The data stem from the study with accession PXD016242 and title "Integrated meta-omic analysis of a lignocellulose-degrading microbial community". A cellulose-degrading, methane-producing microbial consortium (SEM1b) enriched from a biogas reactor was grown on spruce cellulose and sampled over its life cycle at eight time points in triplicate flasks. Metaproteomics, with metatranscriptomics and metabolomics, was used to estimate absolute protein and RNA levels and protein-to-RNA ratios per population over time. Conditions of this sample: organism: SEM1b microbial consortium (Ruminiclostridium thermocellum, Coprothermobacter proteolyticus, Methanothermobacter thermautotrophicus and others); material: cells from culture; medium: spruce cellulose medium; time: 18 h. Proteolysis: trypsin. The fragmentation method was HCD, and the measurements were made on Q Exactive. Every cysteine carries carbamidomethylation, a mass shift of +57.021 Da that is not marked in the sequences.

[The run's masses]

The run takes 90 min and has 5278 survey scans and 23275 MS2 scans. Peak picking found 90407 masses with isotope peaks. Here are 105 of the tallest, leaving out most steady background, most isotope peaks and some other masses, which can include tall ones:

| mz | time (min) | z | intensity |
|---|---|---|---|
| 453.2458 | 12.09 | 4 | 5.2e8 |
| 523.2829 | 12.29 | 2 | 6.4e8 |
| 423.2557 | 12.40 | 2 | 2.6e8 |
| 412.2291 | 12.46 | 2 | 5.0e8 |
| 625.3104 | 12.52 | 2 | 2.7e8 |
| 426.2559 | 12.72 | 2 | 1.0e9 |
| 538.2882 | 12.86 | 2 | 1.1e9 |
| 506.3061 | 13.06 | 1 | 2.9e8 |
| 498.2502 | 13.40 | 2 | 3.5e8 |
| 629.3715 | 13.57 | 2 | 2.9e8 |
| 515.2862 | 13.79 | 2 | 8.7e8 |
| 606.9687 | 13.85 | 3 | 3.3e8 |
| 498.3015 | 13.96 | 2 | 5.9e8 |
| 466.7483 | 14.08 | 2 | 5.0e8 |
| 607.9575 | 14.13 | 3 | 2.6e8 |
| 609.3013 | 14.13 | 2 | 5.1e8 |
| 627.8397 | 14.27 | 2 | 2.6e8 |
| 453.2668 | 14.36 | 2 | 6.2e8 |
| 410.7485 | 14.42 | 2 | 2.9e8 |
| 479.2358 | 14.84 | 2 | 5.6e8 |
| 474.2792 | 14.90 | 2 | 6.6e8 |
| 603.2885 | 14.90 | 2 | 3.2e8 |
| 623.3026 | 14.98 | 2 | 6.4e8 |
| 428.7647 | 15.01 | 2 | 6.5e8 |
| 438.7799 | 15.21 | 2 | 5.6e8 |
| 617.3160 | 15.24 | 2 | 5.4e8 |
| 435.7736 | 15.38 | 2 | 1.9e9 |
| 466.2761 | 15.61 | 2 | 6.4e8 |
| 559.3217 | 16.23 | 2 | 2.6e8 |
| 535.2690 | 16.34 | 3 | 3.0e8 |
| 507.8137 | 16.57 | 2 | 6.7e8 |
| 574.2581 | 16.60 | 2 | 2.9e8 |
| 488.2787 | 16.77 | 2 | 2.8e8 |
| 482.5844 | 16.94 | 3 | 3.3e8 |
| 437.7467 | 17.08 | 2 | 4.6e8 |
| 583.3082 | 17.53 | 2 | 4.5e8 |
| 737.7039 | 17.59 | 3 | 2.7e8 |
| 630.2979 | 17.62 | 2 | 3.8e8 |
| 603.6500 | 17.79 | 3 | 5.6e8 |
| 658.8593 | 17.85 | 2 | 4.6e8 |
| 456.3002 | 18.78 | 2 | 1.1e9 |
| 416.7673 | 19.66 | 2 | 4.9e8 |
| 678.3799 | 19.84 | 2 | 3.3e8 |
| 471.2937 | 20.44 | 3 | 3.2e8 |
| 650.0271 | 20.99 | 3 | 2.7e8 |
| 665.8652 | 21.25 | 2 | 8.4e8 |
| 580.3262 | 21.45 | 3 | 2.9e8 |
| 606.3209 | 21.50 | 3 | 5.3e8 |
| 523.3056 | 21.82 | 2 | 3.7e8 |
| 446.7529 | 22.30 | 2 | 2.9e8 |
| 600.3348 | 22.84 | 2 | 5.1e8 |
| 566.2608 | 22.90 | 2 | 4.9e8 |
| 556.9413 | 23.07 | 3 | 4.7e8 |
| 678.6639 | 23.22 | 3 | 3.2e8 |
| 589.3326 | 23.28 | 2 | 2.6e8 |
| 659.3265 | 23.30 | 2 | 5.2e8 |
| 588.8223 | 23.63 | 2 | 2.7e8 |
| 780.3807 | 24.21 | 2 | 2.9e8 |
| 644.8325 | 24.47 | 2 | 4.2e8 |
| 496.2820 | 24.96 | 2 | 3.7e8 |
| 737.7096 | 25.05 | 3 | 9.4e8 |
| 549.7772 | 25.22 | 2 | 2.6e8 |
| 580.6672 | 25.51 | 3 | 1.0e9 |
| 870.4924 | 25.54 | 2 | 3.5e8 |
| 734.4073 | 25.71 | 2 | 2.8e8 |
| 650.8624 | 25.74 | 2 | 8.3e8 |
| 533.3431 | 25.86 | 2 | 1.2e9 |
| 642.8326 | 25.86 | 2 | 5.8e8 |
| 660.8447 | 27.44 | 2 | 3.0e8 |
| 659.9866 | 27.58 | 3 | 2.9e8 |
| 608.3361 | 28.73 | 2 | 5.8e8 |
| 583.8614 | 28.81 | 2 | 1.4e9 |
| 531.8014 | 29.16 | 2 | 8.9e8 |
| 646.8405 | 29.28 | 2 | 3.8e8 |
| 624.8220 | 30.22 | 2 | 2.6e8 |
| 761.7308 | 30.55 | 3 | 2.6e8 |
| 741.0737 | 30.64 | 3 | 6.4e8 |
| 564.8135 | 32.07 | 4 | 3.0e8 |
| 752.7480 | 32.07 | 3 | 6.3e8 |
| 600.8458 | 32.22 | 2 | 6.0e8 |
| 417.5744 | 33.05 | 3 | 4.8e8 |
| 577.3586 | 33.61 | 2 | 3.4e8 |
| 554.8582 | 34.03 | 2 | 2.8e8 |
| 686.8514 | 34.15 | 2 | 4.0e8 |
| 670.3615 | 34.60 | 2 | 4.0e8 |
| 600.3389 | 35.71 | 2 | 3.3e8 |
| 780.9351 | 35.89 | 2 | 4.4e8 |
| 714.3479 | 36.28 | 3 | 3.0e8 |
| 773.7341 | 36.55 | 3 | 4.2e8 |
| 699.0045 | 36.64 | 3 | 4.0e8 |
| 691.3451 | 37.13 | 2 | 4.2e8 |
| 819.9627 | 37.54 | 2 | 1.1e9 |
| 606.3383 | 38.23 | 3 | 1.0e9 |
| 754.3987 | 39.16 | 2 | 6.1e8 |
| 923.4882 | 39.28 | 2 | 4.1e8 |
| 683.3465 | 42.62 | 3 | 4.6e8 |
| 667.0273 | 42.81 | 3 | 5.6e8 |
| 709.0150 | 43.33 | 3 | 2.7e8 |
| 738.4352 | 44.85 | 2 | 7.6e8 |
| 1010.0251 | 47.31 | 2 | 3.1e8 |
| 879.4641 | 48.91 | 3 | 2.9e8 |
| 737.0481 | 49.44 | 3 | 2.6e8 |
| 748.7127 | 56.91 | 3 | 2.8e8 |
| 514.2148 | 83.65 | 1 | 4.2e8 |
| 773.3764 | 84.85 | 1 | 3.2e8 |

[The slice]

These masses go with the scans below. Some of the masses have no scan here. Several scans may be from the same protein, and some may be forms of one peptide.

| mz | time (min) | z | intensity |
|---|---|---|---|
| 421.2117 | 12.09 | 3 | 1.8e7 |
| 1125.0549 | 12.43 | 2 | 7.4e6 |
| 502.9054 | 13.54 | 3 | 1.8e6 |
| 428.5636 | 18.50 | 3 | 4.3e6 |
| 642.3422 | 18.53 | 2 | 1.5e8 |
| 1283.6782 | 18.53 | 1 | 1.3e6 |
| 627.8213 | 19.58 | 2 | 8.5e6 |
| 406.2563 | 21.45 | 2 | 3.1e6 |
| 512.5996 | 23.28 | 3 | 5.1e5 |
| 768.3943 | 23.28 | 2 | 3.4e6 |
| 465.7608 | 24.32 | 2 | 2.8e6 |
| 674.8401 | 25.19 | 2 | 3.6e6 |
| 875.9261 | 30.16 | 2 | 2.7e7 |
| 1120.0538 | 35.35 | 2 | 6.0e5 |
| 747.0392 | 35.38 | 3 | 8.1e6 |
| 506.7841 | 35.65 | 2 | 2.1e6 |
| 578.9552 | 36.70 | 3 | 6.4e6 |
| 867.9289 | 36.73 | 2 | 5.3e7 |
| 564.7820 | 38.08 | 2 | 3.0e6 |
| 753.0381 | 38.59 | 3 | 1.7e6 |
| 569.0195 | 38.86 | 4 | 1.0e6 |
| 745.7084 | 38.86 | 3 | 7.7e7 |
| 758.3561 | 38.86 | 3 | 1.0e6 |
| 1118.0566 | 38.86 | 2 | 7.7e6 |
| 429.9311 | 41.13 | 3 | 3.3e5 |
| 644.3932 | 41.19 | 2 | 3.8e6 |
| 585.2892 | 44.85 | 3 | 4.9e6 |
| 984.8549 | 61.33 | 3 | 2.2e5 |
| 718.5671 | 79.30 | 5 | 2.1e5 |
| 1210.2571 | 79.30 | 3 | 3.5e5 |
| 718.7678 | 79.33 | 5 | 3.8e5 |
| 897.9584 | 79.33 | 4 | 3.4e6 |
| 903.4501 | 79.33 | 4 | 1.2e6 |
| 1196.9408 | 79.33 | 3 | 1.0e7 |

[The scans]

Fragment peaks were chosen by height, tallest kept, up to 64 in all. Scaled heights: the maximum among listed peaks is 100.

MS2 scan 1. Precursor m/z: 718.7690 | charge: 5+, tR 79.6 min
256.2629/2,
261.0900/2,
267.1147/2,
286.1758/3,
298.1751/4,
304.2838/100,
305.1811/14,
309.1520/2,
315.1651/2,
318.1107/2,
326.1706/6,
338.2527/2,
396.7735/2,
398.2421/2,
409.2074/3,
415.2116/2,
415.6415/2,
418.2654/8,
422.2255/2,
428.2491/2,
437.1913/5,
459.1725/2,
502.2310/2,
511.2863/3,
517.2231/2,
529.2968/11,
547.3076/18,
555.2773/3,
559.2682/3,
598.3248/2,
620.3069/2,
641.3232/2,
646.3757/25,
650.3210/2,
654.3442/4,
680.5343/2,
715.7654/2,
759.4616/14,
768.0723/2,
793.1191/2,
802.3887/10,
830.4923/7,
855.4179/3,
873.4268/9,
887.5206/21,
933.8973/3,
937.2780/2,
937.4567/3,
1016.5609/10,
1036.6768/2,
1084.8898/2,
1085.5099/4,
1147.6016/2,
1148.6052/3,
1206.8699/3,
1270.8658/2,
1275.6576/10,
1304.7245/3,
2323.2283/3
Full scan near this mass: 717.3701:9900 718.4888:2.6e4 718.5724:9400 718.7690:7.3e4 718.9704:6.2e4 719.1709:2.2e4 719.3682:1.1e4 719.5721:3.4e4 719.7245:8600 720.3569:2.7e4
Annotated peaks: 305.1811 = y3; 418.2654 = y4; 547.3076 = y5; 646.3757 = y6; 759.4616 = y7; 830.4923 = y8; 887.5206 = y9; 1016.5609 = y10; 1147.6016 = y11; 1275.6576 = y13; 286.1758 = b3; 428.2491 = b5; 529.2968 = b6; 802.3887 = b9; 873.4268 = b10; 1085.5099 = b12; 511.2863 = b6-H2O; 855.4179 = b10-H2O; 261.0900 = int ME; 315.1651 = int TAAA; 318.1107 = int MEG; 326.1706 = int PDI; 555.2773 = int PDITQ; 654.3442 = int PDITQV; 1148.6052 = y11 isotope
Peptide matches:
  ITAAATSGEAPDITQVGSTWTAAIGAMEGALVELTGK isolated at M+1 - 0.90

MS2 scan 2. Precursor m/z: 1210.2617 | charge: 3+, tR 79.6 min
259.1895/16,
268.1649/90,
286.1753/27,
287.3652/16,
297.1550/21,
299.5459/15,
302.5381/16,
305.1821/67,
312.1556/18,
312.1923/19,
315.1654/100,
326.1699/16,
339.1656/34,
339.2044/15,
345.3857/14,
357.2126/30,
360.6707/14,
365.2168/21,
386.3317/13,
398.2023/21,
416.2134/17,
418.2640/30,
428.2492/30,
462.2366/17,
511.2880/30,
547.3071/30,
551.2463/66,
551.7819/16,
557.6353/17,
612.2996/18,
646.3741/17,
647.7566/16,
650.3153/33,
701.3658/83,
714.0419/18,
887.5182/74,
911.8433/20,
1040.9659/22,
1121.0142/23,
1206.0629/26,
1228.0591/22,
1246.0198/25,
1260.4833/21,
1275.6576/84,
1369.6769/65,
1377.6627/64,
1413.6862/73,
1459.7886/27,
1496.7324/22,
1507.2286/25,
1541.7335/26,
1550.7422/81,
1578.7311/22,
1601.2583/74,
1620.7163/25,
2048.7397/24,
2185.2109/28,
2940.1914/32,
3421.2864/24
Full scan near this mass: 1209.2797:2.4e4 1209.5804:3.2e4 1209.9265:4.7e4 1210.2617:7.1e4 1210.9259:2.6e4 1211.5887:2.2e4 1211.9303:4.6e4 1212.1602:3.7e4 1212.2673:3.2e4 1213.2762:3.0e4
Annotated peaks: 305.1821 = y3; 418.2640 = y4; 547.3071 = y5; 646.3741 = y6; 887.5182 = y9; 1275.6576 = y13; 1459.7886 = y15; 1507.2286 = y30(2+); 1601.2583 = y32(2+); 286.1753 = b3; 357.2126 = b4; 428.2492 = b5; 1541.7335 = y31-H2O(2+); 268.1649 = b3-H2O; 339.2044 = b4-H2O; 511.2880 = b6-H2O; 315.1654 = int TAAA; 326.1699 = int PDI
Peptide matches:
  ITAAATSGEAPDITQVGSTW[Oxidation]TAAIGAMEGALVELTGK and an aluminium ion in place of three protons (+23.958 Da), position not fixed by the fragments - 0.30
  ITAAATSGEAP[Oxidation]DITQVGSTWTAAIGAMEGALVELTGK and an aluminium ion in place of three protons (+23.958 Da), position not fixed by the fragments - 0.10
The peaks do not settle the modification site.

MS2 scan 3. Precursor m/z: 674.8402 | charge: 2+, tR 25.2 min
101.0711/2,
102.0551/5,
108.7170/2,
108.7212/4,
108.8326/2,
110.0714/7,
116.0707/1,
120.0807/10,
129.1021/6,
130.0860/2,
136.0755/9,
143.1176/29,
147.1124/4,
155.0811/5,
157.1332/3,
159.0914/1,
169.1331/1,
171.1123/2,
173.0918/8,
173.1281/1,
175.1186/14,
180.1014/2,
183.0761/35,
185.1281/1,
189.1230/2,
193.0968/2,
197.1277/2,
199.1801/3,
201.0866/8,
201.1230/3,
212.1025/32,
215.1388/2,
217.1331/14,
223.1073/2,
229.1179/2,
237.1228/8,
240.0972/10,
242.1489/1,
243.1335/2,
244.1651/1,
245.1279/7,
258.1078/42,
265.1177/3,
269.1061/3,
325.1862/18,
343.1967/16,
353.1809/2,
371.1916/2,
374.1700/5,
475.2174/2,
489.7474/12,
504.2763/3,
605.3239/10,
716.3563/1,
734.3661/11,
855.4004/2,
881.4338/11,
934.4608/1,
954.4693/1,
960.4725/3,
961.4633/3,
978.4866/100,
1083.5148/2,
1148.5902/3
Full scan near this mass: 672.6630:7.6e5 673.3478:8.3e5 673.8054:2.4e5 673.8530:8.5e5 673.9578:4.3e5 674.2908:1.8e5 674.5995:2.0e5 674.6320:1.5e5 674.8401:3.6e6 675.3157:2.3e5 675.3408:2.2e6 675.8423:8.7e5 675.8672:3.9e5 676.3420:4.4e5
Annotated peaks: 175.1186 = y1; 504.2763 = y4; 605.3239 = y5; 734.3661 = y6; 881.4338 = y7; 978.4866 = y8; 489.7474 = y8(2+); 1148.5902 = y10; 201.0866 = b2; 258.1078 = b3; 371.1916 = b4; 716.3563 = y6-H2O; 960.4725 = y8-H2O; 961.4633 = y8-NH3; 183.0761 = b2-H2O; 240.0972 = b3-H2O; 353.1809 = b4-H2O; 102.0551 = a1; 173.0918 = a2; 343.1967 = a4; 143.1176 = int GI-CO; 171.1123 = int GI; 173.1281 = int SL-CO; 201.1230 = int SL; 215.1388 = int LE-CO; 217.1331 = int PF-CO; 242.1489 = int AGI; 243.1335 = int LE; 245.1279 = int PF; 374.1700 = int PFE; 475.2174 = int PFET; 120.0807 = immonium F
Peptide matches:
  EAGIPFETSLER - 0.99

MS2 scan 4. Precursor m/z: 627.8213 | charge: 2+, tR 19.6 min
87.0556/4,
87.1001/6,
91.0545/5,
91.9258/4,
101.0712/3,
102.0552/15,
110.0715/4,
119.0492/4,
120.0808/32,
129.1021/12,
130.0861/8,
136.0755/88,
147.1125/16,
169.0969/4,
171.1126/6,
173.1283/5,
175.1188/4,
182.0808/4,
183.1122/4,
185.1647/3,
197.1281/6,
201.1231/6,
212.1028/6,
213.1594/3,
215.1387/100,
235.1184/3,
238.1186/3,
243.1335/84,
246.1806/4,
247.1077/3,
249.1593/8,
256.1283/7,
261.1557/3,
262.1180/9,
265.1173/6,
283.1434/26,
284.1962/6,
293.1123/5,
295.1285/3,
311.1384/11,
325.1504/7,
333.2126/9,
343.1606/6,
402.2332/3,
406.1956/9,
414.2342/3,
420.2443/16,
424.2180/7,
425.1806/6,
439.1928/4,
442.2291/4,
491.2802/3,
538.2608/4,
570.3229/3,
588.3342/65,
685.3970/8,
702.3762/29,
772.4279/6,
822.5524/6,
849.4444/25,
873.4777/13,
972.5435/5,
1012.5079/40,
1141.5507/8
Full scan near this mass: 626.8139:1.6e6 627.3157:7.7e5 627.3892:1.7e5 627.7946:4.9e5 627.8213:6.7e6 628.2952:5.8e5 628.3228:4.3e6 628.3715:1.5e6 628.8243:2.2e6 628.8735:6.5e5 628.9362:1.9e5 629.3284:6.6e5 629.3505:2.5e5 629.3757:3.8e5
Annotated peaks: 147.1125 = y1; 246.1806 = y2; 333.2126 = y3; 420.2443 = y4; 491.2802 = y5; 588.3342 = y6; 702.3762 = y7; 849.4444 = y8; 1012.5079 = y9; 1141.5507 = y10; 243.1335 = b2; 406.1956 = b3; 129.1021 = y1-H2O; 130.0861 = y1-NH3; 402.2332 = y4-H2O; 570.3229 = y6-H2O; 215.1387 = a2; 169.0969 = int PA; 212.1028 = int NP; 238.1186 = int PAS-H2O; 256.1283 = int PAS; 262.1180 = int FN; 265.1173 = int EY-CO; 283.1434 = int YF-CO; 293.1123 = int EY; 311.1384 = int YF; 343.1606 = int PASS; 425.1806 = int YFN; 442.2291 = int PASSV; 87.0556 = immonium N; 102.0552 = immonium E; 120.0808 = immonium F; 136.0755 = immonium Y
Peptide matches:
  LEYFNPASSVK - 0.99

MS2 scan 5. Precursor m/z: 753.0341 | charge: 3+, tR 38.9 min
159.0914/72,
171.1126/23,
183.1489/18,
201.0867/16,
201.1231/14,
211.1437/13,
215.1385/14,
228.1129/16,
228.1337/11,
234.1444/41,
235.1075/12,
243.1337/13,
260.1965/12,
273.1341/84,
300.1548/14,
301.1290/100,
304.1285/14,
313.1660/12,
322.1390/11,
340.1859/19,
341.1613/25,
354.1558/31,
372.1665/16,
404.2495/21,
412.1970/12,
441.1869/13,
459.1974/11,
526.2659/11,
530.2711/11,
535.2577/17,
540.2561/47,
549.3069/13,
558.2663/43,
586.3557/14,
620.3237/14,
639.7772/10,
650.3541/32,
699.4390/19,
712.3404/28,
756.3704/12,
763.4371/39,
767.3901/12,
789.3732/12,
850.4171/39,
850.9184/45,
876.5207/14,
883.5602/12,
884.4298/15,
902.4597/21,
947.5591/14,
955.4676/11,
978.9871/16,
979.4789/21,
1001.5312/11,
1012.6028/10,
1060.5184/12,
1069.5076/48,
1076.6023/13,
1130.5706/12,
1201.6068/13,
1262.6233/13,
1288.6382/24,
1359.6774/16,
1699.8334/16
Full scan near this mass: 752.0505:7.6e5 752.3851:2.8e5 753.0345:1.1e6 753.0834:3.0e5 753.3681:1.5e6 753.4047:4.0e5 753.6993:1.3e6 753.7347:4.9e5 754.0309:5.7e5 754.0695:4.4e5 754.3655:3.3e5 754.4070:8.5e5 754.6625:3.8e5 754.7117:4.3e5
Annotated peaks: 234.1444 = y2; 404.2495 = y4; 620.3237 = y6; 767.3901 = y7; 1130.5706 = y10; 1201.6068 = y11; 1288.6382 = y12; 1359.6774 = y13; 1699.8334 = y16; 850.4171 = y16(2+); 978.9871 = y19(2+); 1060.5184 = y20(2+); 301.1290 = b2; 372.1665 = b3; 459.1974 = b4; 558.2663 = b5; 712.3404 = b7; 639.7772 = b12(2+); 354.1558 = b3-H2O; 441.1869 = b4-H2O; 540.2561 = b5-H2O; 273.1341 = a2; 530.2711 = a5; 171.1126 = int GL; 201.1231 = int LS; 235.1075 = int YA; 300.1548 = int EGL; 304.1285 = int YAS-H2O; 322.1390 = int YAS; 341.1613 = int PGW; 412.1970 = int PGWA; 159.0914 = immonium W; 850.9184 = y16(2+) isotope
Peptide matches:
  HYASVPGWASAEVIFSEGLSK and a sodium ion in place of a proton (+21.982 Da), position not fixed by the fragments - 0.90

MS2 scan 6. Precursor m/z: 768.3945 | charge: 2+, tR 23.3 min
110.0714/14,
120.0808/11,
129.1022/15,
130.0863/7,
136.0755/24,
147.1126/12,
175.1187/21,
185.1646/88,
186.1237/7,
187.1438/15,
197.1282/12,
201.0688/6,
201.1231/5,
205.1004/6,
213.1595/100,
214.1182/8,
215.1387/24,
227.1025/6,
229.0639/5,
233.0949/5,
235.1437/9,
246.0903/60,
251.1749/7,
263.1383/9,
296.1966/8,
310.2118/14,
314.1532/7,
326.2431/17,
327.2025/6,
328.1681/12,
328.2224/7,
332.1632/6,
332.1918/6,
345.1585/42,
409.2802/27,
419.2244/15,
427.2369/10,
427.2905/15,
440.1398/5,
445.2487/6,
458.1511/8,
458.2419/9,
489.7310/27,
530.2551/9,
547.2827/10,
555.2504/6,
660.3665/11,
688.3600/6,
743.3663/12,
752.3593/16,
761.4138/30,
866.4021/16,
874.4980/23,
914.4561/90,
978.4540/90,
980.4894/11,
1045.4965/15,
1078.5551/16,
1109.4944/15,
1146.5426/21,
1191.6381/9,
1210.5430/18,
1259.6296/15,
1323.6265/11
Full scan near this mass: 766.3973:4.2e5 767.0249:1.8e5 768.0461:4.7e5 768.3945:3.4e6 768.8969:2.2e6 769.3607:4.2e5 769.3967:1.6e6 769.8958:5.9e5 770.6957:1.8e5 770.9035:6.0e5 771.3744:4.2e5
Annotated peaks: 175.1187 = y1; 752.3593 = y6; 978.4540 = y8; 489.7310 = y8(2+); 1109.4944 = y9; 555.2504 = y9(2+); 1210.5430 = y10; 1323.6265 = y11; 213.1595 = b2; 326.2431 = b3; 427.2905 = b4; 688.3600 = y6-CH4SO; 914.4561 = y8-CH4SO; 1045.4965 = y9-CH4SO; 1146.5426 = y10-CH4SO; 1259.6296 = y11-CH4SO; 409.2802 = b4-H2O; 185.1646 = a2; 310.2118 = int ILT-H2O; 328.2224 = int ILT
Peptide matches:
  VILTMPETM[Oxidation]SIER - 0.99

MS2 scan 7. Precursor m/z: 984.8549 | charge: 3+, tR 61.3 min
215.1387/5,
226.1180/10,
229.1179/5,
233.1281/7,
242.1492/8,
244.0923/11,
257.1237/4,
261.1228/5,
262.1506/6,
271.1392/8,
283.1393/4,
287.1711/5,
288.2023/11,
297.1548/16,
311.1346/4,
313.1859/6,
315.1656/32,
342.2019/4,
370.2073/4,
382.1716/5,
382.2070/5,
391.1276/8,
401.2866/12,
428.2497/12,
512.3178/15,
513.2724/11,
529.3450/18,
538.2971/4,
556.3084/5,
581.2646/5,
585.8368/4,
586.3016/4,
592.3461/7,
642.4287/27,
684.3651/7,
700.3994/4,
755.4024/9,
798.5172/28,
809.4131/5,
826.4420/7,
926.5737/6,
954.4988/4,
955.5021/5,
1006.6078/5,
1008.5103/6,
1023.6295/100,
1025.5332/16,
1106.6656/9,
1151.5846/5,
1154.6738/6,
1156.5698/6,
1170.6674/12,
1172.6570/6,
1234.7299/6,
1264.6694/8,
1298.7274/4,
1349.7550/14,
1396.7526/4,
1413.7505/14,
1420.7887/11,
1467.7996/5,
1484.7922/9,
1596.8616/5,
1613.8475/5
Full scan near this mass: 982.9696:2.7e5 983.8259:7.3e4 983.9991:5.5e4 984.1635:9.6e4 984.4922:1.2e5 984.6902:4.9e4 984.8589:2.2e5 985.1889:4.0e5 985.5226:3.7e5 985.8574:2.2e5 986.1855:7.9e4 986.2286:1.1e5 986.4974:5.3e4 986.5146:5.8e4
Annotated peaks: nothing assigned
Peptide matches: unassigned

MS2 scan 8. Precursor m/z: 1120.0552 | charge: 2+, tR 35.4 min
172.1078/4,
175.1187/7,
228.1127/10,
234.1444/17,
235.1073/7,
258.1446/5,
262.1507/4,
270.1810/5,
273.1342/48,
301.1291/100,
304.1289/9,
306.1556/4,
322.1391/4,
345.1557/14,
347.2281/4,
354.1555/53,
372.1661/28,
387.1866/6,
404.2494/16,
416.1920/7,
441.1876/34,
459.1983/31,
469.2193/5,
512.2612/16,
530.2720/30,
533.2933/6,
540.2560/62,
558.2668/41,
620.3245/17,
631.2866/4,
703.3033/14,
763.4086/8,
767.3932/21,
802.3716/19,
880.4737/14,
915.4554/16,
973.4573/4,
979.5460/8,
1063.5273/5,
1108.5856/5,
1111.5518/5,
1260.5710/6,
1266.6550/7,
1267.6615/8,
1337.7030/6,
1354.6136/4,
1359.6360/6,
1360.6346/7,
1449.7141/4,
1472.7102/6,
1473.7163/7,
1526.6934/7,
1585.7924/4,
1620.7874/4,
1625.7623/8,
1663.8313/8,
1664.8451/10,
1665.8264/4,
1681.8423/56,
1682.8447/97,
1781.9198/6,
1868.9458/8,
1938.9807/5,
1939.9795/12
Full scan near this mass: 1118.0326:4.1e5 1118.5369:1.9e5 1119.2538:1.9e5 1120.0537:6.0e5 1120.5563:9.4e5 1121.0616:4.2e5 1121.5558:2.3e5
Against scan 5, this peptide measures about 17.98 Da lighter. The peaks in common include scan 5's b2, b3, b4, b5, y2, y4, y6 and y7. Moved by the same mass: scan 5's y16 to 1681.8423.
Annotated peaks: 234.1444 = y2; 347.2281 = y3; 404.2494 = y4; 533.2933 = y5; 620.3245 = y6; 767.3932 = y7; 880.4737 = y8; 979.5460 = y9; 1108.5856 = y10; 1266.6550 = y12; 1337.7030 = y13; 1681.8423 = y16; 1938.9807 = y19; 301.1291 = b2; 372.1661 = b3; 459.1983 = b4; 558.2668 = b5; 973.4573 = b9; 1260.5710 = b12; 1359.6360 = b13; 1472.7102 = b14; 1663.8313 = y16-H2O; 354.1555 = b3-H2O; 441.1876 = b4-H2O; 540.2560 = b5-H2O; 273.1342 = a2; 530.2720 = a5; 235.1073 = int YA; 258.1446 = int ASV; 304.1289 = int YAS-H2O; 322.1391 = int YAS; 345.1557 = int PGW[Trp->Kynurenin]; 387.1866 = int SAEV; 416.1920 = int PGW[Trp->Kynurenin]A; 1267.6615 = y12 isotope; 1360.6346 = b13 isotope; 1473.7163 = b14 isotope; 1664.8451 = y16-H2O isotope; 1682.8447 = y16 isotope
Peptide matches:
  HYASVPGW[Trp->Kynurenin]ASAEVIFSEGLSK - 0.85

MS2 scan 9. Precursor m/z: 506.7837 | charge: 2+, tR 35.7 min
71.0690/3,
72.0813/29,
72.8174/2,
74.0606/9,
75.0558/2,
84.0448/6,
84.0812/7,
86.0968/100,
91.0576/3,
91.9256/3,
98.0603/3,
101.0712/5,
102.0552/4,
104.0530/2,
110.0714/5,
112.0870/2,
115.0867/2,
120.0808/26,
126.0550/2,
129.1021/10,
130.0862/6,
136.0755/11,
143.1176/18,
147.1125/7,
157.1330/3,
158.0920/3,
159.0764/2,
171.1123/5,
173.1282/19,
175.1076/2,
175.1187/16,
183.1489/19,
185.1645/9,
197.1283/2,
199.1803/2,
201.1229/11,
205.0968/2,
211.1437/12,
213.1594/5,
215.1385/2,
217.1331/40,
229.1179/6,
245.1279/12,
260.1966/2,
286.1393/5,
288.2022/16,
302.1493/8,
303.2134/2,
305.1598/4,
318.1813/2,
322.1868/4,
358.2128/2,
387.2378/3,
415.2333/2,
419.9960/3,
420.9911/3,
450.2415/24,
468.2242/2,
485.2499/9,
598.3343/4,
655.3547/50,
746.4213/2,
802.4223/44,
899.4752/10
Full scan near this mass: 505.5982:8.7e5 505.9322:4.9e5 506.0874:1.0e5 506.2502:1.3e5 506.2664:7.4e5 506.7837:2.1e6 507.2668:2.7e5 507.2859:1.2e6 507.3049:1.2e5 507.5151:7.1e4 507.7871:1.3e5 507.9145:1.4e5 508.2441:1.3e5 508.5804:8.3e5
Annotated peaks: 175.1187 = y1; 322.1868 = y2; 485.2499 = y3; 598.3343 = y4; 655.3547 = y5; 802.4223 = y6; 899.4752 = y7; 450.2415 = y7(2+); 211.1437 = b2; 358.2128 = b3; 415.2333 = b4; 158.0920 = y1-NH3; 305.1598 = y2-NH3; 468.2242 = y3-NH3; 183.1489 = a2; 387.2378 = a4; 143.1176 = int GI-CO; 171.1123 = int GI; 205.0968 = int FG; 217.1331 = int PF-CO; 245.1279 = int PF; 302.1493 = int PFG; 318.1813 = int FGI; 86.0968 = immonium L/I; 112.0870 = immonium R-NH3; 120.0808 = immonium F; 136.0755 = immonium Y
Peptide matches:
  LPFGIYFR - 0.99

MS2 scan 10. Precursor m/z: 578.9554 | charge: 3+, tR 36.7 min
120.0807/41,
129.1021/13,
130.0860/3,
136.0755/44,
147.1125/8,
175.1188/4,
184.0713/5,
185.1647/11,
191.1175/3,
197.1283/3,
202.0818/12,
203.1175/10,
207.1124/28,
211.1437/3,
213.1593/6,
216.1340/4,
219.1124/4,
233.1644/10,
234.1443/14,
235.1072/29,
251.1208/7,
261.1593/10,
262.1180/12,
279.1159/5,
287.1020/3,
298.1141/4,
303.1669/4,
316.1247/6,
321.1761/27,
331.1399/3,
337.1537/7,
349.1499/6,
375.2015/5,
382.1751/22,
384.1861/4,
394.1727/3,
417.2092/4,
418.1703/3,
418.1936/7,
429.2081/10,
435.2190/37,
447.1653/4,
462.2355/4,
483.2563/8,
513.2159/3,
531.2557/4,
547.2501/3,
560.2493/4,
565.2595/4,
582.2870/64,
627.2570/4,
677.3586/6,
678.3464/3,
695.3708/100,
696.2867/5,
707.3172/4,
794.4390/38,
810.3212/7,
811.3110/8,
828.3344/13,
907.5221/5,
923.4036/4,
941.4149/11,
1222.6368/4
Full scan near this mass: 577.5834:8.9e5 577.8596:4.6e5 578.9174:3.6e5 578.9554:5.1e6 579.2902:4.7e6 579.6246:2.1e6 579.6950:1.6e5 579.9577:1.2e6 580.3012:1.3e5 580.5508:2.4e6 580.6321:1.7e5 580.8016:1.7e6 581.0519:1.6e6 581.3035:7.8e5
Annotated peaks: 147.1125 = y1; 234.1443 = y2; 321.1761 = y3; 435.2190 = y4; 582.2870 = y5; 695.3708 = y6; 794.4390 = y7; 907.5221 = y8; 1222.6368 = y12; 235.1072 = b2; 382.1751 = b3; 513.2159 = b4; 627.2570 = b6; 828.3344 = b8; 941.4149 = b9; 129.1021 = y1-H2O; 130.0860 = y1-NH3; 216.1340 = y2-H2O; 303.1669 = y3-H2O; 417.2092 = y4-H2O; 418.1936 = y4-NH3; 565.2595 = y5-NH3; 678.3464 = y6-NH3; 810.3212 = b8-H2O; 811.3110 = b8-NH3; 923.4036 = b9-H2O; 207.1124 = a2; 184.0713 = int SN-H2O; 185.1647 = int LV-CO; 191.1175 = int AF-CO; 202.0818 = int SN; 213.1593 = int LV; 219.1124 = int AF; 233.1644 = int IF-CO; 251.1208 = int FM-CO; 261.1593 = int IF; 262.1180 = int FN; 279.1159 = int FM; 316.1247 = int GGSN; 331.1399 = int FNS-H2O; 349.1499 = int FNS; 375.2015 = int IFN; 462.2355 = int IFNS; 120.0807 = immonium F; 136.0755 = immonium Y
Peptide matches:
  YAFMGGSNLVIFNSSK - 0.99

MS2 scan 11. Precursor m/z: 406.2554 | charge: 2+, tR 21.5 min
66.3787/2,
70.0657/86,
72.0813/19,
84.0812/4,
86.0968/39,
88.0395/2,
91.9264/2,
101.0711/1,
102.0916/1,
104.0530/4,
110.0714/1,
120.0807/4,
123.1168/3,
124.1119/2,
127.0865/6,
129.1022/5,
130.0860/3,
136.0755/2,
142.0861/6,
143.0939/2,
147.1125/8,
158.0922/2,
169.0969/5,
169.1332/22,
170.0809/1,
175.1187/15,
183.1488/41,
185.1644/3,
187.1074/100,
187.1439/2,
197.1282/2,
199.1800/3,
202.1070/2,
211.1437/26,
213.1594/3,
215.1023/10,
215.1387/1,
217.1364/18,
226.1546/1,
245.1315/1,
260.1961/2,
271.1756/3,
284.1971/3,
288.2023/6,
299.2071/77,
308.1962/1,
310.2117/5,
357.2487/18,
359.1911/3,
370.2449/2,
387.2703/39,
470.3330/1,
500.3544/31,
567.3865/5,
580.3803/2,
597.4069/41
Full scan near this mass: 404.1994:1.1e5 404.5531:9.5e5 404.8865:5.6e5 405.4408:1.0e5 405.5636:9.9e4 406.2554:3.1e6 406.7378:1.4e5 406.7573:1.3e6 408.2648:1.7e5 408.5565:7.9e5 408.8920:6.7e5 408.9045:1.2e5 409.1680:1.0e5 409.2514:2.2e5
Annotated peaks: 175.1187 = y1; 288.2023 = y2; 387.2703 = y3; 500.3544 = y4; 597.4069 = y5; 299.2071 = y5(2+); 215.1023 = b2; 158.0922 = y1-NH3; 271.1756 = y2-NH3; 370.2449 = y3-NH3; 580.3803 = y5-NH3; 88.0395 = a1; 187.1074 = a2; 169.1332 = int VP-CO; 183.1488 = int PL-CO; 185.1644 = int LV-CO; 197.1282 = int VP; 211.1437 = int PL; 213.1594 = int LV; 310.2117 = int VPL; 70.0657 = immonium P; 72.0813 = immonium V; 86.0968 = immonium L/I
Peptide matches:
  DVPLVIR - 0.98

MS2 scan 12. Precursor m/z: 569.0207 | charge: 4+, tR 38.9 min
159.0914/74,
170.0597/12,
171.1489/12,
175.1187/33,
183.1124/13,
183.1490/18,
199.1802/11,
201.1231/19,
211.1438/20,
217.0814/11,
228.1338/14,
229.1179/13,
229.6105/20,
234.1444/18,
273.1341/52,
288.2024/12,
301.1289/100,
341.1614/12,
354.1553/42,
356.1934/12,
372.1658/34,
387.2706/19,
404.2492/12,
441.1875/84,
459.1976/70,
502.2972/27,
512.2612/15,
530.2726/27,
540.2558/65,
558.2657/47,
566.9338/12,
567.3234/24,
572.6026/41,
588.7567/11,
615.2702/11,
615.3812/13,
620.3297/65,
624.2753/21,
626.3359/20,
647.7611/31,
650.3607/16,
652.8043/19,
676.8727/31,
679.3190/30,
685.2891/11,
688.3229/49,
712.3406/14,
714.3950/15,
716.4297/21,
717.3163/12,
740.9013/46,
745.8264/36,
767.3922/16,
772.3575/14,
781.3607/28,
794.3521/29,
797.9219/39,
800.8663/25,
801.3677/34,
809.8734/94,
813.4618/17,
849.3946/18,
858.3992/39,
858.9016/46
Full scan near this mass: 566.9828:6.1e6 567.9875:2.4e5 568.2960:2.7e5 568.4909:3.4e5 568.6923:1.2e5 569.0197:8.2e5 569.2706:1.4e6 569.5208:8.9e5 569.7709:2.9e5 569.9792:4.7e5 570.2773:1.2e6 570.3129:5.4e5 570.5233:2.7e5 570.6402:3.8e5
Against scan 5, the neutral mass is about 15.97 Da heavier. The peaks in common include that scan's b3, b4, b5, b7, y2, y4, y6 and y7. Moved by the same mass, divided by the ion's charge: that scan's b12(2+) to 647.7611, y16(2+) to 858.3992.
Annotated peaks: 234.1444 = y2; 404.2492 = y4; 620.3297 = y6; 767.3922 = y7; 652.8043 = y12(2+); 688.3229 = y13(2+); 781.3607 = y14(2+); 809.8734 = y15(2+); 858.3992 = y16(2+); 301.1289 = b2; 372.1658 = b3; 459.1976 = b4; 558.2657 = b5; 712.3406 = b7; 647.7611 = b12(2+); 679.3190 = y13-H2O(2+); 772.3575 = y14-H2O(2+); 800.8663 = y15-H2O(2+); 801.3677 = y15-NH3(2+); 849.3946 = y16-H2O(2+); 354.1553 = b3-H2O; 441.1875 = b4-H2O; 540.2558 = b5-H2O; 273.1341 = a2; 530.2726 = a5; 183.1124 = int LS-H2O; 201.1231 = int LS; 217.0814 = int SE; 341.1614 = int PGW; 159.0914 = immonium W; 858.9016 = y16(2+) isotope
Peptide matches:
  HYASVPGWASAEVIFSEGLSK + a potassium ion in place of a proton (+37.956 Da) (site open) - 0.90

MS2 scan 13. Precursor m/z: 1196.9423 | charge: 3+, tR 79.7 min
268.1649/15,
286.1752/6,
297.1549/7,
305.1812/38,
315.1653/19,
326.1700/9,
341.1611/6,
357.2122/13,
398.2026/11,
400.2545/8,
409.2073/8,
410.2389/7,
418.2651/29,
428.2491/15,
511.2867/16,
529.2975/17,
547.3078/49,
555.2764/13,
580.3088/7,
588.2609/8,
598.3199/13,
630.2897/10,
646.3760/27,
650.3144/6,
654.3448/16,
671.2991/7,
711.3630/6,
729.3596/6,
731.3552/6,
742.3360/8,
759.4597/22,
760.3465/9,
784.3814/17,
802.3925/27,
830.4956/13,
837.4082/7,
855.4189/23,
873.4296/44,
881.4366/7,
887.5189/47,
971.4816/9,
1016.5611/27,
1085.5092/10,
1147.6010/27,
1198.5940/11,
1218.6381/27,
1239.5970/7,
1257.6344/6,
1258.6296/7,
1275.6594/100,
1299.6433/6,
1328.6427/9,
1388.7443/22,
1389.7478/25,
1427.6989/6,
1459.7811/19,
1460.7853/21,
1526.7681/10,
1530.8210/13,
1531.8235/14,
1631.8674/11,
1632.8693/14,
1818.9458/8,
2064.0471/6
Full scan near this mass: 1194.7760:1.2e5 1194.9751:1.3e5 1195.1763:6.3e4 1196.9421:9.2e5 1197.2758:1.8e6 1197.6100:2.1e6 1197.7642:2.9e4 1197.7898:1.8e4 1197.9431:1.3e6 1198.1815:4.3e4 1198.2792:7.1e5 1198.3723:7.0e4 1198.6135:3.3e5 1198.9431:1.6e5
Annotated peaks: 305.1812 = y3; 418.2651 = y4; 547.3078 = y5; 646.3760 = y6; 759.4597 = y7; 830.4956 = y8; 887.5189 = y9; 1016.5611 = y10; 1147.6010 = y11; 1218.6381 = y12; 1275.6594 = y13; 1388.7443 = y14; 1459.7811 = y15; 1530.8210 = y16; 1631.8674 = y17; 286.1752 = b3; 357.2122 = b4; 428.2491 = b5; 529.2975 = b6; 802.3925 = b9; 873.4296 = b10; 1085.5092 = b12; 1198.5940 = b13; 1299.6433 = b14; 1427.6989 = b15; 1526.7681 = b16; 400.2545 = y4-H2O; 1258.6296 = y13-NH3; 268.1649 = b3-H2O; 410.2389 = b5-H2O; 511.2867 = b6-H2O; 598.3199 = b7-H2O; 784.3814 = b9-H2O; 855.4189 = b10-H2O; 315.1653 = int TAAA; 326.1700 = int PDI; 555.2764 = int PDITQ; 654.3448 = int PDITQV; 1389.7478 = y14 isotope; 1460.7853 = y15 isotope; 1531.8235 = y16 isotope; 1632.8693 = y17 isotope
Peptide matches:
  ITAAATSGEAPDITQVGSTWTAAIGAMEGALVELTGK - 0.99

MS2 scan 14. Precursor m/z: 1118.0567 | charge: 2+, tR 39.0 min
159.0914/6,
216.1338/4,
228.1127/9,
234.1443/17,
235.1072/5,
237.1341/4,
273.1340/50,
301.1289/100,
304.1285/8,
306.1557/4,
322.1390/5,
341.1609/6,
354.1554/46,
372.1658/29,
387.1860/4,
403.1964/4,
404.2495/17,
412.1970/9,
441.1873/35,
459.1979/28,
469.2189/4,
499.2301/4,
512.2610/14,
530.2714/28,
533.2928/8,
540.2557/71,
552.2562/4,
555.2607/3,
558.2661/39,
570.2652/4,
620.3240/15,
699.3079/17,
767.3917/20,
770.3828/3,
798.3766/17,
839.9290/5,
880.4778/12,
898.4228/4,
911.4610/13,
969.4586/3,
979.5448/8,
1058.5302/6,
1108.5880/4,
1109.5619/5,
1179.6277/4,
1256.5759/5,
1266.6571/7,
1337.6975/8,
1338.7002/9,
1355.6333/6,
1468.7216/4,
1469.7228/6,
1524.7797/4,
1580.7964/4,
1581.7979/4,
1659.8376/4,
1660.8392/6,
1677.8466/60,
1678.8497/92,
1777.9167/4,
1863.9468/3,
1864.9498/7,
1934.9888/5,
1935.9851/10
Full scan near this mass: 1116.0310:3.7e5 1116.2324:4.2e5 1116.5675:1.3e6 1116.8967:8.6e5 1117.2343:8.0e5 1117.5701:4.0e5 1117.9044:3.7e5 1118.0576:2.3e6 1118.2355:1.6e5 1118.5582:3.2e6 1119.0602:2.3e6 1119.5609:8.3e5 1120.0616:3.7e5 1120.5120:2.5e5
Compared with scan 8, the neutral mass is about 4.00 Da lighter. Shared peaks include that scan's y5, y6, y7, y8, y9, y10, y12 and y13. Shifted by that mass: that scan's b9 to 969.4586, b12 to 1256.5759, b13 to 1355.6333, b14 to 1468.7216, y16 to 1677.8466.
Annotated peaks: 234.1443 = y2; 404.2495 = y4; 533.2928 = y5; 620.3240 = y6; 767.3917 = y7; 880.4778 = y8; 979.5448 = y9; 1108.5880 = y10; 1179.6277 = y11; 1266.6571 = y12; 1337.6975 = y13; 1580.7964 = y15; 1677.8466 = y16; 1863.9468 = y18; 1934.9888 = y19; 301.1289 = b2; 372.1658 = b3; 459.1979 = b4; 558.2661 = b5; 898.4228 = b8; 969.4586 = b9; 1256.5759 = b12; 1355.6333 = b13; 1468.7216 = b14; 216.1338 = y2-H2O; 1659.8376 = y16-H2O; 354.1554 = b3-H2O; 441.1873 = b4-H2O; 540.2557 = b5-H2O; 555.2607 = b11-H2O(2+); 273.1340 = a2; 530.2714 = a5; 235.1072 = int YA; 304.1285 = int YAS-H2O; 322.1390 = int YAS; 341.1609 = int PGW; 387.1860 = int SAEV; 412.1970 = int PGWA; 499.2301 = int PGWAS; 570.2652 = int PGWASA; 159.0914 = immonium W; 1338.7002 = y13 isotope; 1469.7228 = b14 isotope; 1581.7979 = y15 isotope; 1660.8392 = y16-H2O isotope; 1678.8497 = y16 isotope; 1864.9498 = y18 isotope; 1935.9851 = y19 isotope
Peptide matches:
  HYASVPGWASAEVIFSEGLSK - 0.99

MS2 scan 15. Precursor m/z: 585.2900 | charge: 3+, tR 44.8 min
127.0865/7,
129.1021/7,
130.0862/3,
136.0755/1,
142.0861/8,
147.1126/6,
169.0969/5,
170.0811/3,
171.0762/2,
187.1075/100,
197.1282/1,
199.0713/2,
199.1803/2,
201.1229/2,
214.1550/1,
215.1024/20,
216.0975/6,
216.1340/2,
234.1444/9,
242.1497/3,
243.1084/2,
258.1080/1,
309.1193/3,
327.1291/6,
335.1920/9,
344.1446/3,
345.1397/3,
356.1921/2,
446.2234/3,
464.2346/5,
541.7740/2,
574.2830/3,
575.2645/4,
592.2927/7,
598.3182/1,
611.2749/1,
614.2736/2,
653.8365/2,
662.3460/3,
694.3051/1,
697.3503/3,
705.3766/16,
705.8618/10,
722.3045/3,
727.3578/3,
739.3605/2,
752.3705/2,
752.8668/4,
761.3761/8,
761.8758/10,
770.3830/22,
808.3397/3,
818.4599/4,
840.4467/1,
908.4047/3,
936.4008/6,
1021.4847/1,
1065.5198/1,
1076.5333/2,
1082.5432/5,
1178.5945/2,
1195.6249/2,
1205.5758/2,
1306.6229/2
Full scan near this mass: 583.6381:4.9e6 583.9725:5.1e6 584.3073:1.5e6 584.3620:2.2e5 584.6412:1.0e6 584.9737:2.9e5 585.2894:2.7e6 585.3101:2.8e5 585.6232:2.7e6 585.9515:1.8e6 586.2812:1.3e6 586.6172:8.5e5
Annotated peaks: nothing assigned
Peptide matches: unknown

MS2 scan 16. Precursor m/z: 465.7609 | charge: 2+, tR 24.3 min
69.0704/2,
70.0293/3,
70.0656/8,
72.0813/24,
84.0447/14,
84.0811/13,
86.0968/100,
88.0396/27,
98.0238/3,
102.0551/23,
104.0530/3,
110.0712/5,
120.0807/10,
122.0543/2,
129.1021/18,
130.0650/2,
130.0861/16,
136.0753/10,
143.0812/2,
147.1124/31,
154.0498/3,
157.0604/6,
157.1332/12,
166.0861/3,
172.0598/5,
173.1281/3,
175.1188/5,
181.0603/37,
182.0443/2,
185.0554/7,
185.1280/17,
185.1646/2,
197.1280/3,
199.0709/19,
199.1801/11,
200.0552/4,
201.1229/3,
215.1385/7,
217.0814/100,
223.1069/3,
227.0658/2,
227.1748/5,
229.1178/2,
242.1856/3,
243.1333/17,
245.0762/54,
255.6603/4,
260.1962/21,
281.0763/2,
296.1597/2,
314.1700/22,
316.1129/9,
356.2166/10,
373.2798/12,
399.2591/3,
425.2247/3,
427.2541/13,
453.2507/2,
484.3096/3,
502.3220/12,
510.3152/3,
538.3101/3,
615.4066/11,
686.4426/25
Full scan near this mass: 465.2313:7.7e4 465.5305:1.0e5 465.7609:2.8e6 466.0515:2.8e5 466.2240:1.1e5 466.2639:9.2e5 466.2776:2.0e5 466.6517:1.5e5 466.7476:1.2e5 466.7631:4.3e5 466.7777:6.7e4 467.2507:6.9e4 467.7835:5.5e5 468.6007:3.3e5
Annotated peaks: nothing assigned
Peptide matches: no confident match

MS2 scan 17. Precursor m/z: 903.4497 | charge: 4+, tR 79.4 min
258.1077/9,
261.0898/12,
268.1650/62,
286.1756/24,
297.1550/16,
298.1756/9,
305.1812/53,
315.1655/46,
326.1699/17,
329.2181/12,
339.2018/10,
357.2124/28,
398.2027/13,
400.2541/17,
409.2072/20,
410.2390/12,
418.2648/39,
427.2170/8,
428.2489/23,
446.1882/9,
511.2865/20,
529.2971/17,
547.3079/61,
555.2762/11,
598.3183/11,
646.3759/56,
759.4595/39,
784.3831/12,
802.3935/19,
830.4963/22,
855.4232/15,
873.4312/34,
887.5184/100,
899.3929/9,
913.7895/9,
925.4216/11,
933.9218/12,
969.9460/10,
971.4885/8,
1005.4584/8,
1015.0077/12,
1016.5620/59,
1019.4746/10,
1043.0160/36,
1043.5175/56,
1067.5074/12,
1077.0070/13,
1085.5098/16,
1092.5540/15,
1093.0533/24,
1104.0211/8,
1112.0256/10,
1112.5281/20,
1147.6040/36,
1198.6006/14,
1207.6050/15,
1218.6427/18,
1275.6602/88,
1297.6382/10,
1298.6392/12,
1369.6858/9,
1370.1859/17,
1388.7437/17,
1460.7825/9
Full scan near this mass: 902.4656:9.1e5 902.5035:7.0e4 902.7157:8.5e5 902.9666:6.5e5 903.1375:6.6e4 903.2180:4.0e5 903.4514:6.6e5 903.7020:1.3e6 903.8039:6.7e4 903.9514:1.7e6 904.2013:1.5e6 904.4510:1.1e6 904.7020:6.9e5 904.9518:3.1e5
Annotated peaks: nothing assigned
Peptide matches: no reliable match

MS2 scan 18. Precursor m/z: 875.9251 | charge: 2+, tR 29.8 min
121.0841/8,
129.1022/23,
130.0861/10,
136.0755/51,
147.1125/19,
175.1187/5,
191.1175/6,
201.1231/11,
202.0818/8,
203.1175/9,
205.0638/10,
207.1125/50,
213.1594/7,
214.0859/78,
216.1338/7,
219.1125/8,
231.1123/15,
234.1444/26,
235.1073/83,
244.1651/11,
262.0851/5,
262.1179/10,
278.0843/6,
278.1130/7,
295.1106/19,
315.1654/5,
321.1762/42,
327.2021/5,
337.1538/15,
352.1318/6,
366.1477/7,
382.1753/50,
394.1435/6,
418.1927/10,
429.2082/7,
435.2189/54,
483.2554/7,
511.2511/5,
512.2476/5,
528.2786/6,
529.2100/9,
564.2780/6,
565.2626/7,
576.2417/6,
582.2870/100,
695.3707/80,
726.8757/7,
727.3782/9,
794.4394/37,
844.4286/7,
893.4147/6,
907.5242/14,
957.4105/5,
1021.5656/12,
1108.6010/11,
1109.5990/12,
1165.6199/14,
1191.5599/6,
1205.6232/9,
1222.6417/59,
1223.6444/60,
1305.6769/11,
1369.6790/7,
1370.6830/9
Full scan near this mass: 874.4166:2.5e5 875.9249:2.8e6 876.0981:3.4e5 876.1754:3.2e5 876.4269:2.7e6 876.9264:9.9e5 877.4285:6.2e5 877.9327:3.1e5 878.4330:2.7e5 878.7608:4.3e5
Against scan 10, the neutral mass is about 15.99 Da heavier. Shared peaks include that scan's y2, y3, y4, y5, y6, y7, y8 and y12. Shifted by that mass: that scan's b4 to 529.2100, b9 to 957.4105.
Annotated peaks: 147.1125 = y1; 234.1444 = y2; 321.1762 = y3; 435.2189 = y4; 582.2870 = y5; 695.3707 = y6; 794.4394 = y7; 907.5242 = y8; 1021.5656 = y9; 1108.6010 = y10; 1165.6199 = y11; 1222.6417 = y12; 1369.6790 = y13; 235.1073 = b2; 382.1753 = b3; 529.2100 = b4; 957.4105 = b9; 129.1022 = y1-H2O; 130.0861 = y1-NH3; 216.1338 = y2-H2O; 418.1927 = y4-NH3; 564.2780 = y5-H2O; 565.2626 = y5-NH3; 1205.6232 = y12-NH3; 1305.6769 = y13-CH4SO; 893.4147 = b9-CH4SO; 207.1125 = a2; 191.1175 = int AF-CO; 202.0818 = int SN; 205.0638 = int M[Oxidation]G; 213.1594 = int LV; 219.1125 = int AF; 262.0851 = int M[Oxidation]GG; 262.1179 = int FN; 295.1106 = int FM[Oxidation]; 315.1654 = int SNL; 327.2021 = int NLV; 352.1318 = int FM[Oxidation]G; 366.1477 = int AFM[Oxidation]; 136.0755 = immonium Y; 1109.5990 = y10 isotope; 1223.6444 = y12 isotope; 1370.6830 = y13 isotope
Peptide matches:
  YAFM[Oxidation]GGSNLVIFNSSK - 0.99

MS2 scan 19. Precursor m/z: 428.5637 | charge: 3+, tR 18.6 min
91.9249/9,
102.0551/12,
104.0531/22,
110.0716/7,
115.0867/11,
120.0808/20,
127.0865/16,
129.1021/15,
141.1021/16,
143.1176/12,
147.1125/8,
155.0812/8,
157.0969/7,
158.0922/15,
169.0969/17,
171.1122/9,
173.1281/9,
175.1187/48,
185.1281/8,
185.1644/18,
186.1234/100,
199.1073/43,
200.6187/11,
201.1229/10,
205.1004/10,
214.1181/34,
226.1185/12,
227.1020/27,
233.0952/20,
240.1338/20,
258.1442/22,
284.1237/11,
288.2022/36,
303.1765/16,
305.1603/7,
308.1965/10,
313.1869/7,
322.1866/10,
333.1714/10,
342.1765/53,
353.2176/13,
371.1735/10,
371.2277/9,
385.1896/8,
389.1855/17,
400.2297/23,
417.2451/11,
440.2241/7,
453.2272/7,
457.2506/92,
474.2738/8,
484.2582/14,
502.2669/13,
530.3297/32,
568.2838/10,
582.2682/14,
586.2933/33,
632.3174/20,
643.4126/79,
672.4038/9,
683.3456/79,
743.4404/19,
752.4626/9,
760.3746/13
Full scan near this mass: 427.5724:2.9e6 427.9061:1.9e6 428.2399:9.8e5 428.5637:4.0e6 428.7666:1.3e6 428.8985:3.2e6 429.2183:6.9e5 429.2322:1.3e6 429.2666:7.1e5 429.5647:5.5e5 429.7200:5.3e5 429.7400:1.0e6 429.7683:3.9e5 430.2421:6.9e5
Annotated peaks: 175.1187 = y1; 303.1765 = y3; 400.2297 = y4; 200.6187 = y4(2+); 457.2506 = y5; 586.2933 = y6; 683.3456 = y7; 342.1765 = y7(2+); 171.1122 = b2; 371.2277 = b4; 502.2669 = b5; 158.0922 = y1-NH3; 440.2241 = y5-NH3; 568.2838 = y6-H2O; 333.1714 = y7-H2O(2+); 353.2176 = b4-H2O; 484.2582 = b5-H2O; 143.1176 = a2; 474.2738 = a5; 226.1185 = int GPA; 240.1338 = int GVT-H2O; 258.1442 = int GVT; 284.1237 = int PEG; 389.1855 = int GVTM; 102.0551 = immonium E; 104.0531 = immonium M
Peptide matches:
  IGVTMVPEGPAGR - 0.99

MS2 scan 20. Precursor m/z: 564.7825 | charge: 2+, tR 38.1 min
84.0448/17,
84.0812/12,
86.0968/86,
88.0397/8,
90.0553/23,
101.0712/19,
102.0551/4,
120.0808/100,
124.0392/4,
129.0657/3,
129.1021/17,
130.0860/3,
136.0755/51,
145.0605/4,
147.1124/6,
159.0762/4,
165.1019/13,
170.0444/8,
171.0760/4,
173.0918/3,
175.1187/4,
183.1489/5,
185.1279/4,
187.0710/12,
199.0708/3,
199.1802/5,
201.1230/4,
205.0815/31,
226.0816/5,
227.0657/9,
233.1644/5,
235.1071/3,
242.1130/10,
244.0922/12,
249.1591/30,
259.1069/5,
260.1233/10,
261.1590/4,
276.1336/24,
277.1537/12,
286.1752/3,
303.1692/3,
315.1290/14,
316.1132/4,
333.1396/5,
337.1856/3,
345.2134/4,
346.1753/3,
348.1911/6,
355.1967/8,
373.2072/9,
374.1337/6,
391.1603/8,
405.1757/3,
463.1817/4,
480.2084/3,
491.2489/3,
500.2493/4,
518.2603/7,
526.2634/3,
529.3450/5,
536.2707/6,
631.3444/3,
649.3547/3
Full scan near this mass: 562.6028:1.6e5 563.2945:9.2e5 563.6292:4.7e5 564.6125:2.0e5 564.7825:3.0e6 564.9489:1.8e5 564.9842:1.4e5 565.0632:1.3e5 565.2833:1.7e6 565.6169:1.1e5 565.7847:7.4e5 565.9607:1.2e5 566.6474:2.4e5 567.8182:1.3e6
Annotated peaks: 90.0553 = y1; 205.0815 = y2; 333.1396 = y3; 480.2084 = y4; 277.1537 = b2; 536.2707 = b5; 649.3547 = b6; 187.0710 = y2-H2O; 315.1290 = y3-H2O; 316.1132 = y3-NH3; 463.1817 = y4-NH3; 346.1753 = b3-H2O; 518.2603 = b5-H2O; 631.3444 = b6-H2O; 249.1591 = a2; 173.0918 = int TA; 185.1279 = int AL; 201.1230 = int LS; 233.1644 = int LF-CO; 242.1130 = int STA-H2O; 244.0922 = int QD; 260.1233 = int STA; 261.1590 = int LF; 276.1336 = int FQ; 286.1752 = int TAL; 373.2072 = int LSTA; 391.1603 = int FQD; 84.0448 = immonium Q-NH3; 86.0968 = immonium L/I; 88.0397 = immonium D; 101.0712 = immonium Q; 120.0808 = immonium F; 136.0755 = immonium Y
Peptide matches:
  YLSTALFQDA - 0.99

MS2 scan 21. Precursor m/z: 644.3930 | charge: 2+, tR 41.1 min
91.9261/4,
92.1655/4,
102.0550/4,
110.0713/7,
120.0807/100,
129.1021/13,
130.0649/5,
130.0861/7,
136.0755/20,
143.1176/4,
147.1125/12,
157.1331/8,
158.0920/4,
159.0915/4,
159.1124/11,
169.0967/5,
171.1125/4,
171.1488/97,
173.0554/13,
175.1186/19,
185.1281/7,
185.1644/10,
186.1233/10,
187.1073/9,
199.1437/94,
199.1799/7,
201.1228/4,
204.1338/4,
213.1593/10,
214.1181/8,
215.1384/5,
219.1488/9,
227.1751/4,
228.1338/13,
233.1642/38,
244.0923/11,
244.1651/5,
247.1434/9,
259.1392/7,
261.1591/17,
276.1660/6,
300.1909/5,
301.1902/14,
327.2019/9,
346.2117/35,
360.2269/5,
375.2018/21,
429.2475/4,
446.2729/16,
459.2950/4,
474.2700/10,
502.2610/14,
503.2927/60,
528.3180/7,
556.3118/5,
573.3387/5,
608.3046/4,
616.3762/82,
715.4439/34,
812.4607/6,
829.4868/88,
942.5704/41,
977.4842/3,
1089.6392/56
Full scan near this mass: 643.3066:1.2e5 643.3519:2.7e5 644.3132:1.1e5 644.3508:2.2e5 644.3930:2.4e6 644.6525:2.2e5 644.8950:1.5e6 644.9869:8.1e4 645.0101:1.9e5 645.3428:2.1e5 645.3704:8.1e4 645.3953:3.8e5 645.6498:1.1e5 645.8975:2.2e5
Annotated peaks: 175.1186 = y1; 276.1660 = y2; 446.2729 = y4; 503.2927 = y5; 616.3762 = y6; 715.4439 = y7; 829.4868 = y8; 942.5704 = y9; 1089.6392 = y10; 199.1437 = b2; 346.2117 = b3; 459.2950 = b4; 573.3387 = b5; 158.0920 = y1-NH3; 259.1392 = y2-NH3; 429.2475 = y4-NH3; 812.4607 = y8-NH3; 556.3118 = b5-NH3; 171.1488 = a2; 143.1176 = int LG-CO; 171.1125 = int LG; 185.1644 = int VL-CO; 186.1233 = int NV-CO; 213.1593 = int VL; 214.1181 = int NV; 215.1384 = int IT; 219.1488 = int VF-CO; 228.1338 = int LN; 233.1642 = int FL-CO; 247.1434 = int VF; 261.1591 = int FL; 327.2019 = int LNV; 360.2269 = int VFL; 375.2018 = int FLN; 474.2700 = int VFLN; 120.0807 = immonium F
Peptide matches:
  VVFLNVLGGITR - 0.99

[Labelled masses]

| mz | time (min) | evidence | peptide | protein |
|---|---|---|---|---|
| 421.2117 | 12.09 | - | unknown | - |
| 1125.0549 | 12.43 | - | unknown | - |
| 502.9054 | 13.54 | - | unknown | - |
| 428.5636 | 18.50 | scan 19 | IGVTMVPEGPAGR | Extracellular solute-binding protein family 1 (A3DE73) |
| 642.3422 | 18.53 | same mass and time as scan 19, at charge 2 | IGVTMVPEGPAGR | Extracellular solute-binding protein family 1 (A3DE73) |
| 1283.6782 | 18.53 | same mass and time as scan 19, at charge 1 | IGVTMVPEGPAGR | Extracellular solute-binding protein family 1 (A3DE73) |
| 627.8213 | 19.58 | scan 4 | LEYFNPASSVK | Cysteine synthase (A3DGI2) |
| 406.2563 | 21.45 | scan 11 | DVPLVIR | sucC |
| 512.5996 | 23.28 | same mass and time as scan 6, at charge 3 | VILTMPETM[Oxidation]SIER | Cysteine synthase (A3DGI2) |
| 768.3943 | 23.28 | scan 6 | VILTMPETM[Oxidation]SIER | Cysteine synthase (A3DGI2) |
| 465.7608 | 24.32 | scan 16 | unknown | - |
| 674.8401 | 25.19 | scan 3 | EAGIPFETSLER | sucC |
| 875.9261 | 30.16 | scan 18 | YAFM[Oxidation]GGSNLVIFNSSK | Extracellular solute-binding protein family 1 (A3DE73) |
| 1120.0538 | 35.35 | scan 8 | HYASVPGW[Trp->Kynurenin]ASAEVIFSEGLSK | Extracellular solute-binding protein family 1 (A3DE73) |
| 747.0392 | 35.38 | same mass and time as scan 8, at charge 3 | HYASVPGW[Trp->Kynurenin]ASAEVIFSEGLSK | Extracellular solute-binding protein family 1 (A3DE73) |
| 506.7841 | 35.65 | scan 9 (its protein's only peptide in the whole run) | LPFGIYFR | Binding-protein-dependent transport systems inner membrane component (A3DE71) (rests on one peptide) |
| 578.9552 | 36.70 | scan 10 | YAFMGGSNLVIFNSSK | Extracellular solute-binding protein family 1 (A3DE73) |
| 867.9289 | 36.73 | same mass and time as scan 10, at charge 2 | YAFMGGSNLVIFNSSK | Extracellular solute-binding protein family 1 (A3DE73) |
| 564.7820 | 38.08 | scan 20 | YLSTALFQDA | Cysteine synthase (A3DGI2) |
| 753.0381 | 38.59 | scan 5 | HYASVPGWASAEVIFSEGLSK with a sodium ion in place of a proton (+21.982 Da); the site is not settled | Extracellular solute-binding protein family 1 (A3DE73) |
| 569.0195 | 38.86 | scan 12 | HYASVPGWASAEVIFSEGLSK + a potassium ion in place of a proton (+37.956 Da) (site open) | Extracellular solute-binding protein family 1 (A3DE73) |
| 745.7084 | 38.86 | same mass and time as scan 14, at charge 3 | HYASVPGWASAEVIFSEGLSK | Extracellular solute-binding protein family 1 (A3DE73) |
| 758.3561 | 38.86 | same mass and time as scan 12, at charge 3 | HYASVPGWASAEVIFSEGLSK plus a potassium ion in place of a proton (+37.956 Da), site not determined | Extracellular solute-binding protein family 1 (A3DE73) |
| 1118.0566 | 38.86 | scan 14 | HYASVPGWASAEVIFSEGLSK | Extracellular solute-binding protein family 1 (A3DE73) |
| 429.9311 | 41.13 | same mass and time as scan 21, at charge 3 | VVFLNVLGGITR | sucC |
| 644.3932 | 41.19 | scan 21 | VVFLNVLGGITR | sucC |
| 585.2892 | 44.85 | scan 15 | unknown | - |
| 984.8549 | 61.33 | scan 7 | unknown | - |
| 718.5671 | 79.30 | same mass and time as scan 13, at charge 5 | ITAAATSGEAPDITQVGSTWTAAIGAMEGALVELTGK | Extracellular solute-binding protein family 1 (A3DE73) |
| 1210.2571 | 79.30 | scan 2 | ITAAATSGEAPDITQVGSTW[Oxidation]TAAIGAMEGALVELTGK with an aluminium ion in place of three protons (+23.958 Da) (unlocalised) (only a guess) | Extracellular solute-binding protein family 1 (A3DE73), if the peptide is right |
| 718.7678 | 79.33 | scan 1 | ITAAATSGEAPDITQVGSTWTAAIGAMEGALVELTGK isolated at M+1 | Extracellular solute-binding protein family 1 (A3DE73) |
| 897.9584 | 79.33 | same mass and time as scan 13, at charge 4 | ITAAATSGEAPDITQVGSTWTAAIGAMEGALVELTGK | Extracellular solute-binding protein family 1 (A3DE73) |
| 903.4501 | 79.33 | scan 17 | unknown | - |
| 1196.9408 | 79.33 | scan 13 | ITAAATSGEAPDITQVGSTWTAAIGAMEGALVELTGK | Extracellular solute-binding protein family 1 (A3DE73) |

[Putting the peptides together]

- Scans 1, 5, 8, 10, 12, 13, 14, 18 and 19: 4 peptides of Extracellular solute-binding protein family 1 (Cthe_1020, A3DE73, Acetivibrio thermocellus). These scans cover residues 97-133, 316-344 and 402-422 of its 459 residues. Scan 2 may belong here too.
- Scans 3, 11 and 21: 3 peptides of Succinate--CoA ligase [ADP-forming] subunit beta (sucC, O27115, Methanothermobacter thermautotrophicus). These scans cover residues 292-303, 321-327 and 342-353 of its 365 residues.
- Scans 4, 6 and 20: 3 peptides of Cysteine synthase (Cthe_1840, A3DGI2, Acetivibrio thermocellus). These scans cover residues 37-47, 93-105 and 302-311 of its 311 residues.